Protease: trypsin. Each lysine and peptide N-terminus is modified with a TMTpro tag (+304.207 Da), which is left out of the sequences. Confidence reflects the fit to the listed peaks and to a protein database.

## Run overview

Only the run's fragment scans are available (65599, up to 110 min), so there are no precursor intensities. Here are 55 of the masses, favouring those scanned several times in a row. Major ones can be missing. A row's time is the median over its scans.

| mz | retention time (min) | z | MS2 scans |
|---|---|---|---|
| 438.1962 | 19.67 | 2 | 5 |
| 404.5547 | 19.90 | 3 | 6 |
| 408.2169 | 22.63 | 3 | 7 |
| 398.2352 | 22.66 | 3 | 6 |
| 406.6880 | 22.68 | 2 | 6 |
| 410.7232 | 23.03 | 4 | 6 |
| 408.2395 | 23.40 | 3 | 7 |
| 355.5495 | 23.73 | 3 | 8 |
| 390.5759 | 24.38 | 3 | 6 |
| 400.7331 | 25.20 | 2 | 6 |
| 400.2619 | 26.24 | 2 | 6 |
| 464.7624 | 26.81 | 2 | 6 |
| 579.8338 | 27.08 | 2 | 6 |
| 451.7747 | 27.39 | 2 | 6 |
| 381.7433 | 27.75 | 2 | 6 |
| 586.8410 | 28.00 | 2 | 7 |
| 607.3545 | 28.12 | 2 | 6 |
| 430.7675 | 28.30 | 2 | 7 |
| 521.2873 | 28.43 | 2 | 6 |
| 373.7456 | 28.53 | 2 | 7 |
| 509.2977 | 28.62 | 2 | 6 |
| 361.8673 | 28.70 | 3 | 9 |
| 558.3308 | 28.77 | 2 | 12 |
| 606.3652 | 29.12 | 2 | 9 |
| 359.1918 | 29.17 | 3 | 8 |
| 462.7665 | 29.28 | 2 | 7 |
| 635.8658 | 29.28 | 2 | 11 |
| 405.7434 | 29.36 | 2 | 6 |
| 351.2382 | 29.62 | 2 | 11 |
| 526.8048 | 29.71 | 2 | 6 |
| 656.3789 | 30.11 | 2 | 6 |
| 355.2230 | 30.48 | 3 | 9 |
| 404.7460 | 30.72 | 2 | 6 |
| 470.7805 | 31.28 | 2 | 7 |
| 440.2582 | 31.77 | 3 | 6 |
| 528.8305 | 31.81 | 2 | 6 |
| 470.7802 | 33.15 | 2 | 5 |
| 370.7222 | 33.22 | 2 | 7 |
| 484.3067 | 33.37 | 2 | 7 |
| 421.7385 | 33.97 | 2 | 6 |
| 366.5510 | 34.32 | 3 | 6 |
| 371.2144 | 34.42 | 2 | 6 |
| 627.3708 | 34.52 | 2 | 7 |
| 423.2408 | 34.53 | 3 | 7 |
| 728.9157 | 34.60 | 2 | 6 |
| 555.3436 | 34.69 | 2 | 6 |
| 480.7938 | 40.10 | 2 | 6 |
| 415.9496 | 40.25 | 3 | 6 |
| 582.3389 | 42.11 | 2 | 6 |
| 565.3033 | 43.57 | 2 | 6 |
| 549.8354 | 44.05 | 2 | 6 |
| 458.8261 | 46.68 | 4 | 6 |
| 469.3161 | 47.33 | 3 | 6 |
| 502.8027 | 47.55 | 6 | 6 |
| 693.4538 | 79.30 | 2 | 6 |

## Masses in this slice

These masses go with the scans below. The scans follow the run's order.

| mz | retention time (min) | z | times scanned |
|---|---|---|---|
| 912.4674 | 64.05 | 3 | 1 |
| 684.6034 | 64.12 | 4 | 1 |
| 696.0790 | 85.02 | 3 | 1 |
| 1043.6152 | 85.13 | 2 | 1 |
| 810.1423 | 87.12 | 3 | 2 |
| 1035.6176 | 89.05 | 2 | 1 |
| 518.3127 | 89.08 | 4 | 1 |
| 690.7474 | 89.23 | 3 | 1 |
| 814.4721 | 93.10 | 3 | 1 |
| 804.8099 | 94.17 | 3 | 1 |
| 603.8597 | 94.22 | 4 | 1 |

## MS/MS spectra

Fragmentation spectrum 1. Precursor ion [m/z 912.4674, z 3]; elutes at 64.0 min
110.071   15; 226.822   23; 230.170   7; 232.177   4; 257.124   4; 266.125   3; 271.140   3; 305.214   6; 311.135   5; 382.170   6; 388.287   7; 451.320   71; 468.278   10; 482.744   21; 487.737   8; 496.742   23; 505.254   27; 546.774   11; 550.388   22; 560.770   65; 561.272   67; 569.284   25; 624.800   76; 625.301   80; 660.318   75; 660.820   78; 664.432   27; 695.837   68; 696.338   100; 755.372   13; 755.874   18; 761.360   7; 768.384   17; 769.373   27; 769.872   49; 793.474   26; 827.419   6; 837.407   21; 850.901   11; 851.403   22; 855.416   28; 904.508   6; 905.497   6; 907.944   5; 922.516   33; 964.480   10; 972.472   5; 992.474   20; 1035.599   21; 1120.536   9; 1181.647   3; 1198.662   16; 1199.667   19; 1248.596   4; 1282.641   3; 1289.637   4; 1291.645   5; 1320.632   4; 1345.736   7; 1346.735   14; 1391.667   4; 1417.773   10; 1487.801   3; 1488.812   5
Annotated peaks: Imm-H = 110.071 | internal-QQ = 257.124 | internal-HQ = 266.125 | internal-QAA = 271.140 | intact tag = 305.214 | y1 = 451.320 | b1 = 468.278 | b6-H2O++ = 487.737 | b6++ = 496.742 | y2 = 550.388 | b7++ = 560.770 | b7++ 13C = 561.272 | b8++ = 624.800 | b8++ 13C = 625.301 | b9++ = 660.318 | b9++ 13C = 660.820 | y3 = 664.432 | b10++ = 695.837 | b10++ 13C = 696.338 | b4 = 768.384 | b11++ = 769.373 | b11++ 13C = 769.872 | y4 = 793.474 | a5 = 827.419 | b5-H2O = 837.407 | b12++ = 850.901 | b12++ 13C = 851.403 | b5 = 855.416 | y5-H2O = 904.508 | y5-NH3 = 905.497 | y5 = 922.516 | a6 = 964.480 | b6 = 992.474 | y6 = 1035.599 | b7 = 1120.536 | y7-NH3 = 1181.647 | y7 = 1198.662 | y7 13C = 1199.667 | b8 = 1248.596 | y8 = 1345.736 | y10 = 1487.801 | y10 13C = 1488.812
Possible peptides:
1. YGENSHQQAAFYIEENVK, probability 0.99

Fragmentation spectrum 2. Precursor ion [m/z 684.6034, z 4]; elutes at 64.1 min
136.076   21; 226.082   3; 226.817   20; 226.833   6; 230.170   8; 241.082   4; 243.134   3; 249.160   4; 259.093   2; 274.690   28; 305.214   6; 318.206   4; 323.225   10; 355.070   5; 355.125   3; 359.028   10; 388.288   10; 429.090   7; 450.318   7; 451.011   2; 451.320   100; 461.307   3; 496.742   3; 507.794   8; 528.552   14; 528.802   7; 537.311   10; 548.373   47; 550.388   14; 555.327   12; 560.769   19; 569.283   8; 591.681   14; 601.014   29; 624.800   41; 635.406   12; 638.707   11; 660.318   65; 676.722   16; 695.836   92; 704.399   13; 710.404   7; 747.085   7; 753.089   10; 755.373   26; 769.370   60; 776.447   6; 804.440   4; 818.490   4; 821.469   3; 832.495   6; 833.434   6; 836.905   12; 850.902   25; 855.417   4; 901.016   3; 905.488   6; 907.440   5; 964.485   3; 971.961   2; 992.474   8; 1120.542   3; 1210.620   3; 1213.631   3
The same neutral mass as scan 1, at another charge and at about the same time. Recurring here: scan 1's b7++, b8++, b9++, b10++, b11++, b12++, y1 and y2.
Annotated peaks: Imm-Y = 136.076 | internal-EE-H2O = 241.082 | internal-IE = 243.134 | internal-EE = 259.093 | intact tag = 305.214 | y1 = 451.320 | b6++ = 496.742 | y2 = 550.388 | b7++ = 560.769 | b8++ = 624.800 | b9++ = 660.318 | b10++ = 695.836 | b11++ = 769.370 | y4-NH3 = 776.447 | b12++ = 850.902 | b5 = 855.417 | y5-NH3 = 905.488 | b13++ = 907.440 | a6 = 964.485 | b14++ = 971.961 | b6 = 992.474 | b7 = 1120.542
Possible peptides:
1. YGENSHQQAAFYIEENVK, probability 0.99

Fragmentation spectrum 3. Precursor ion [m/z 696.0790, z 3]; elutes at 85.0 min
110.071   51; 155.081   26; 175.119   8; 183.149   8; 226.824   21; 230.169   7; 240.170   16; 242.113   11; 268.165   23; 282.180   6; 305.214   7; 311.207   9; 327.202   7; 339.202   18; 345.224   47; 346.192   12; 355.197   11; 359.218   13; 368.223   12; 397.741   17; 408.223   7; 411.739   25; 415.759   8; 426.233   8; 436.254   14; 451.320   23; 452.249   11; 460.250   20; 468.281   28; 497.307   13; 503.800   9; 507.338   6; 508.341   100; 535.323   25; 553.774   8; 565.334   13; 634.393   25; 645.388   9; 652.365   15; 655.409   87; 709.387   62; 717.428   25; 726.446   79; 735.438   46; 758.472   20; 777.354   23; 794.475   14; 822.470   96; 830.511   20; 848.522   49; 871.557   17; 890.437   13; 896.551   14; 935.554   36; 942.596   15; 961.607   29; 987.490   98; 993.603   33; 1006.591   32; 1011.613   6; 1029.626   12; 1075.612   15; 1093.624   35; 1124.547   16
Annotated peaks: internal-PG = 155.081 | internal-SPG = 242.113 | internal-PGI = 268.165 | intact tag = 305.214 | internal-PGIA = 339.202 | internal-SPGI = 355.197 | y1 = 451.320 | b1 = 452.249 | y7++ = 497.307 | y2 = 508.341 | b2 = 565.334 | b4-CH4SO = 645.388 | b3 = 652.365 | y3 = 655.409 | b4 = 709.387 | y4 = 726.446 | b5-CH4SO = 758.472 | a5 = 794.475 | b5 = 822.470 | b6-CH4SO = 871.557 | y6 = 896.551 | b6 = 935.554 | b7-CH4SO = 942.596 | y7 = 993.603 | b7 = 1006.591 | b8-CH4SO = 1029.626 | b8-H2O = 1075.612 | b8 = 1093.624
Possible peptides:
1. M(+15.99)ISGILASPGIAFGK, probability 0.99
Probable second peptide in the scan: MVVTLIHPIAMDDGLR (3+, m/z 695.72): y1 = 175.119 | y3 = 345.224 | y4 = 460.250 | b2 = 535.323 | b3 = 634.393 | b4 = 735.438 | y7 = 777.354 | b5 = 848.522 | y8 = 890.437 | b6 = 961.607 | y9 = 987.490 | y10 = 1124.547

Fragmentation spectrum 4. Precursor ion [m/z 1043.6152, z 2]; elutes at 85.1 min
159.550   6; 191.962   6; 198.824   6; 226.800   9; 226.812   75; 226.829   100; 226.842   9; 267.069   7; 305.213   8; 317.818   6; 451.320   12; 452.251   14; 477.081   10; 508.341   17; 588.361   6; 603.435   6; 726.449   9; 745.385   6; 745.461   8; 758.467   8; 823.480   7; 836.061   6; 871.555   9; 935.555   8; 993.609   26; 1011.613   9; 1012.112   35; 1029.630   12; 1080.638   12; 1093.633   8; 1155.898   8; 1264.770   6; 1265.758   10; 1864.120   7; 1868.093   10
The same neutral mass as scan 3, at another charge and at about the same time. Shared peaks include that scan's b1, b6, b8, y1, y2, y4 and y7.
Annotated peaks: intact tag = 305.213 | y1 = 451.320 | b1 = 452.251 | y2 = 508.341 | y4 = 726.449 | b6-CH4SO = 871.555 | b6 = 935.555 | y7 = 993.609 | prec-CH4SO++ = 1011.613 | b8-CH4SO = 1029.630 | y8 = 1080.638 | b8 = 1093.633 | y10 = 1264.770
Possible peptides:
1. M(+15.99)ISGILASPGIAFGK, probability 0.99

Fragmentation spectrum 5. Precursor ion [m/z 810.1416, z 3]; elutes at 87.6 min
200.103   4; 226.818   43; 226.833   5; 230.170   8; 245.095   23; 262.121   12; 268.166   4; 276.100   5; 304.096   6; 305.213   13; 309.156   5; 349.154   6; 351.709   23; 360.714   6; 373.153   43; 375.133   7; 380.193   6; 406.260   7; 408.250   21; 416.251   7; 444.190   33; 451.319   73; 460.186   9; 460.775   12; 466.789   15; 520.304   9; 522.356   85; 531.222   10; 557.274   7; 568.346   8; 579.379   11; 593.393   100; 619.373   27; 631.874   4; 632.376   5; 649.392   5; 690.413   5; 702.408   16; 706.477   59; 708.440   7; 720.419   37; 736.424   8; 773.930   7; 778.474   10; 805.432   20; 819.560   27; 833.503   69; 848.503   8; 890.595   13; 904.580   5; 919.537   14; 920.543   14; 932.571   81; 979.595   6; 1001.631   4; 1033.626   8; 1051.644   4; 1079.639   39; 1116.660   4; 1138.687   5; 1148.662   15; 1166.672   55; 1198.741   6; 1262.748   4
Annotated peaks: internal-QA = 200.103 | internal-PM(+15.99) = 245.095 | internal-M(+15.99)Q = 276.100 | intact tag = 305.213 | internal-PM(+15.99)Q = 373.153 | b1 = 406.260 | internal-PM(+15.99)QA = 444.190 | y1 = 451.319 | internal-SPM(+15.99)Q = 460.186 | b2 = 520.304 | y2 = 522.356 | internal-PM(+15.99)QAL = 557.274 | y3 = 593.393 | b3 = 619.373 | y9++ = 631.874 | y9++ 13C = 632.376 | b4-H2O = 702.408 | y4 = 706.477 | b4 = 720.419 | y5 = 819.560 | b5 = 833.503 | y6 = 890.595 | a6 = 904.580 | b6 = 932.571 | y7-NH3 = 1001.631 | a7 = 1051.644 | b7 = 1079.639 | b8-H2O = 1148.662 | b8 = 1166.672 | y9-CH4SO = 1198.741 | y9 = 1262.748
Possible peptides:
1. TNVTLVFSPM(+15.99)QALLAAK, probability 0.99

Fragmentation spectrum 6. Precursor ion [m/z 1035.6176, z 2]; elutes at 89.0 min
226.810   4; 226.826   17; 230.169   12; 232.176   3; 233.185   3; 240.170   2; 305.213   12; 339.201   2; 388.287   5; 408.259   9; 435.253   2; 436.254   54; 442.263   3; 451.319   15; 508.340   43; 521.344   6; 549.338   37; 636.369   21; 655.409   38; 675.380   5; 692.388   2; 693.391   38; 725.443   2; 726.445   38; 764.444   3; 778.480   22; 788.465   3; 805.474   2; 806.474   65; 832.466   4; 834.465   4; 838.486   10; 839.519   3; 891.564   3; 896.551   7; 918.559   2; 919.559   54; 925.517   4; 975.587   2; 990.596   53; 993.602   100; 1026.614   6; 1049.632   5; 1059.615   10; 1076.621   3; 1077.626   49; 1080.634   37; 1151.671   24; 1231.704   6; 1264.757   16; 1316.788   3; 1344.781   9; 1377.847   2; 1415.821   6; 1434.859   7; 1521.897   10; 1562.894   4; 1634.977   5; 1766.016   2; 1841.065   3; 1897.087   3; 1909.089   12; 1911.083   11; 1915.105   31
Against scan 3, this peptide measures about 15.99 Da lighter. Shared peaks include that scan's y1, y2, y3, y4, y6 and y7. Shifted by that mass: that scan's b1 to 436.254, b2 to 549.338, b3 to 636.369, b4 to 693.391, b5 to 806.474.
Annotated peaks: intact tag = 305.213 | internal-PGIA = 339.201 | a1 = 408.259 | b1 = 436.254 | y1 = 451.319 | y2 = 508.340 | a2 = 521.344 | b2 = 549.338 | b3 = 636.369 | y3 = 655.409 | b4-H2O = 675.380 | b4 = 693.391 | y4 = 726.445 | a5 = 778.480 | b5-H2O = 788.465 | b5 = 806.474 | a6 = 891.564 | y6 = 896.551 | b6 = 919.559 | b7 = 990.596 | y7 = 993.602 | prec-H2O++ = 1026.614 | a8 = 1049.632 | b8-H2O = 1059.615 | b8 = 1077.626 | y8 = 1080.634 | y9 = 1151.671 | b10 = 1231.704 | y10 = 1264.757 | a11 = 1316.788 | b11 = 1344.781 | y11 = 1377.847 | b12 = 1415.821 | y12 = 1434.859 | y13 = 1521.897 | b13 = 1562.894 | y14 = 1634.977
Possible peptides:
1. MISGILASPGIAFGK, probability 0.99

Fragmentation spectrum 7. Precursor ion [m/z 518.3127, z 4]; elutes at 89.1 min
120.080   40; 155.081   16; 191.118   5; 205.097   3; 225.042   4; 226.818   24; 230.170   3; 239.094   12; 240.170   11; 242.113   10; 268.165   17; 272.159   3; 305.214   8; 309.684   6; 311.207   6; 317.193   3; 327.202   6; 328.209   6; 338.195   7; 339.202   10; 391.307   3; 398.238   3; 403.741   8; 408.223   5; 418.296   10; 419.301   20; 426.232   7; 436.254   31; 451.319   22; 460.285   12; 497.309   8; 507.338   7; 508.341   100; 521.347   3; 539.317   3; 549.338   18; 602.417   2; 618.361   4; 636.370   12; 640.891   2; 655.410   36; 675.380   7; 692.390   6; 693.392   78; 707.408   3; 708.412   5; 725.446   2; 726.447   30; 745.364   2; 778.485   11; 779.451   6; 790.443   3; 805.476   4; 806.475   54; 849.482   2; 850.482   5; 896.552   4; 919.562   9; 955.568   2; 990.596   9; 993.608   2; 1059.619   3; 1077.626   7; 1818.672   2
Same neutral mass as scan 6, in a different charge state and at about the same time. The peaks in common include scan 6's b7, b8, y1, y2, y3, y4, y6 and y7.
Annotated peaks: Imm-F = 120.080 | internal-PG = 155.081 | internal-FG = 205.097 | internal-SPG = 242.113 | internal-PGI = 268.165 | internal-LAS = 272.159 | intact tag = 305.214 | y3++ = 328.209 | internal-PGIA = 339.202 | b1 = 436.254 | y1 = 451.319 | y7++ = 497.309 | y2 = 508.341 | a2 = 521.347 | b2 = 549.338 | b3-H2O = 618.361 | b3 = 636.370 | y3 = 655.410 | b4-H2O = 675.380 | b4 = 693.392 | y4 = 726.447 | a5 = 778.485 | b5 = 806.475 | y6 = 896.552 | b6 = 919.562 | b7 = 990.596 | y7 = 993.608 | b8-H2O = 1059.619 | b8 = 1077.626
Possible peptides:
1. MISGILASPGIAFGK, probability 0.99

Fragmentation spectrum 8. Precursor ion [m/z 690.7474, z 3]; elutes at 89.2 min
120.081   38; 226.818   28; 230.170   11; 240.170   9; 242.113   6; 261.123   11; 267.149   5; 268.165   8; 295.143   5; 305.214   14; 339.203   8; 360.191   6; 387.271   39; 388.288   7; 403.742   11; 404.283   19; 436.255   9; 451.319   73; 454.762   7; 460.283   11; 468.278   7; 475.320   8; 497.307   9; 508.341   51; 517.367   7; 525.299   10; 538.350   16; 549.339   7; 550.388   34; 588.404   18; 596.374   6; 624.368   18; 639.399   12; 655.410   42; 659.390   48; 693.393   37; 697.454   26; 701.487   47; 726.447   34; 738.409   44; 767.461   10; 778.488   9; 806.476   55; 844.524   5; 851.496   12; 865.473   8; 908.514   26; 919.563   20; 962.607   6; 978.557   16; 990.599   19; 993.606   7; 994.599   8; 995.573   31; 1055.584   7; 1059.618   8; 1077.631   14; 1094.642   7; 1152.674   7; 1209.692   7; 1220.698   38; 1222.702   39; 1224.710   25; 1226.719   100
Same neutral mass as scan 6, in a different charge state and at about the same time. The peaks in common include that scan's b6, b7, b8, y1, y2, y3, y4 and y7.
Annotated peaks: Imm-F = 120.081 | internal-SPG = 242.113 | internal-PGI = 268.165 | intact tag = 305.214 | internal-PGIA = 339.203 | b1 = 436.255 | y1 = 451.319 | y7++ = 497.307 | y2 = 508.341 | b2 = 549.339 | y10-NH3++ = 624.368 | y3 = 655.410 | b4 = 693.393 | y4 = 726.447 | b5 = 806.476 | b6 = 919.563 | a7 = 962.607 | b7 = 990.599 | y7 = 993.606 | b8-H2O = 1059.618 | b8 = 1077.631
Possible peptides:
1. MISGILASPGIAFGK, probability 0.99

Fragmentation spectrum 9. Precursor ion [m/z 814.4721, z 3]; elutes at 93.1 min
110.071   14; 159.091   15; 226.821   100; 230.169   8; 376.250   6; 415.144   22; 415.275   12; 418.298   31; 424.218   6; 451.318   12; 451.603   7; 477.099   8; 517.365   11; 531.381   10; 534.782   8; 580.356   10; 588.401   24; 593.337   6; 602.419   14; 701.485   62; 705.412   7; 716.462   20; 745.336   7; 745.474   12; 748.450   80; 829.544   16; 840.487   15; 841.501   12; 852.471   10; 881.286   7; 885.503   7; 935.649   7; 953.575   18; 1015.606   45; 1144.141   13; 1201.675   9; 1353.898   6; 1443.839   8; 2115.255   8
Annotated peaks: Imm-H = 110.071 | Imm-W = 159.091 | b1 = 418.298 | y1 = 451.318 | b2 = 531.381 | y2 = 580.356 | b3 = 602.419 | b4 = 716.462 | y4 = 748.450 | b5 = 829.544 | y5 = 885.503 | b7 = 1015.606 | b8 = 1201.675
Possible peptides:
1. LIANIADWLELHPAEK, probability 0.99

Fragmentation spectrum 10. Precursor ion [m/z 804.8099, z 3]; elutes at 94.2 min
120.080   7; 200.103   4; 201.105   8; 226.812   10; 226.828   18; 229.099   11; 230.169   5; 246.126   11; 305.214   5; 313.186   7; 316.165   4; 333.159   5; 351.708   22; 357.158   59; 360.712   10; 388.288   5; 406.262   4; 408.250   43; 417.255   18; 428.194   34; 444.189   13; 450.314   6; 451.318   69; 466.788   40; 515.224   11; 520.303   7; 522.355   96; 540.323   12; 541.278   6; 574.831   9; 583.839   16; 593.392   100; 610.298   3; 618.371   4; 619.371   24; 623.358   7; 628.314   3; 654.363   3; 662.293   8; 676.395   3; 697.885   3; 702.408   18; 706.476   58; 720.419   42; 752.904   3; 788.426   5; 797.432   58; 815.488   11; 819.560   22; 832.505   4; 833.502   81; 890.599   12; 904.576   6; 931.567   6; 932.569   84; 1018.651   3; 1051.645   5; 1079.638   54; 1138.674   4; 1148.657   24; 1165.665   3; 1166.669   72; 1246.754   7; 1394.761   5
Relative to scan 5, the neutral mass is about 16.00 Da lighter. Recurring here: that scan's b7, b8, y1, y2, y3, y4, y5 and y6. Shifted by that mass: that scan's y9 to 1246.754.
Annotated peaks: Imm-F = 120.080 | internal-QA = 200.103 | internal-PM-CO = 201.105 | internal-PM = 229.099 | intact tag = 305.214 | internal-QAL = 313.186 | internal-PMQ = 357.158 | b1 = 406.262 | internal-PMQA = 428.194 | internal-SPMQ = 444.189 | y1 = 451.318 | b2 = 520.303 | y2 = 522.355 | internal-PMQAL = 541.278 | y3 = 593.392 | b3 = 619.371 | internal-PMQALL = 654.363 | b4-H2O = 702.408 | y4 = 706.476 | b4 = 720.419 | b5-H2O = 815.488 | y5 = 819.560 | b5 = 833.502 | y6 = 890.599 | a6 = 904.576 | b6 = 932.569 | y7 = 1018.651 | a7 = 1051.645 | b7 = 1079.638 | a8 = 1138.674 | b8-H2O = 1148.657 | b8 = 1166.669 | y9 = 1246.754 | b10 = 1394.761
Possible peptides:
1. TNVTLVFSPMQALLAAK, probability 0.99

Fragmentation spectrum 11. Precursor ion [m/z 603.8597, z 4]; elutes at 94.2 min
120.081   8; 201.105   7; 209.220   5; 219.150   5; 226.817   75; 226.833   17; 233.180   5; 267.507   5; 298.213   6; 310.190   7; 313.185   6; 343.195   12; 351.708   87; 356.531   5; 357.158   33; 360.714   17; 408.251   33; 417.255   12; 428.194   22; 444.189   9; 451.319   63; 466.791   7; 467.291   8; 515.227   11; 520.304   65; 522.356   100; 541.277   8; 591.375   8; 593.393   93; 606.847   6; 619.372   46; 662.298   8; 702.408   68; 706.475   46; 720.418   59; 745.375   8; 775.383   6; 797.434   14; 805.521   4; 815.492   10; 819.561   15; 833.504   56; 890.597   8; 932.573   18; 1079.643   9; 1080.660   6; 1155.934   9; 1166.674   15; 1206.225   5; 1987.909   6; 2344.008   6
The same neutral mass as scan 10, at another charge and at about the same time. Recurring here: scan 10's b7, b8, y1, y2, y3, y4, y5 and y6.
Annotated peaks: Imm-F = 120.081 | internal-ALL = 298.213 | internal-QAL = 313.185 | internal-PMQ = 357.158 | internal-PMQA = 428.194 | internal-SPMQ = 444.189 | y1 = 451.319 | b2 = 520.304 | y2 = 522.356 | internal-PMQAL = 541.277 | a3 = 591.375 | y3 = 593.393 | b3 = 619.372 | b4-H2O = 702.408 | y4 = 706.475 | b4 = 720.418 | b5-H2O = 815.492 | y5 = 819.561 | b5 = 833.504 | y6 = 890.597 | b6 = 932.573 | b7 = 1079.643 | b8 = 1166.674
Possible peptides:
1. TNVTLVFSPMQALLAAK, probability 0.99

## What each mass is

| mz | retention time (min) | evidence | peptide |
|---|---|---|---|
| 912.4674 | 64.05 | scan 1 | YGENSHQQAAFYIEENVK |
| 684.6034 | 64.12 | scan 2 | YGENSHQQAAFYIEENVK |
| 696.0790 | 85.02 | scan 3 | M(+15.99)ISGILASPGIAFGK |
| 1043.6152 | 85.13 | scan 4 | M(+15.99)ISGILASPGIAFGK |
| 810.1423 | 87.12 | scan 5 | TNVTLVFSPM(+15.99)QALLAAK |
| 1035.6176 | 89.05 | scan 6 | MISGILASPGIAFGK |
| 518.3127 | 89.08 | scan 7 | MISGILASPGIAFGK |
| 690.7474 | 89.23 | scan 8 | MISGILASPGIAFGK |
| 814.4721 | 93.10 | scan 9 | LIANIADWLELHPAEK |
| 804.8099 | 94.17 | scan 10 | TNVTLVFSPMQALLAAK |
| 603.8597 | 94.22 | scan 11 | TNVTLVFSPMQALLAAK |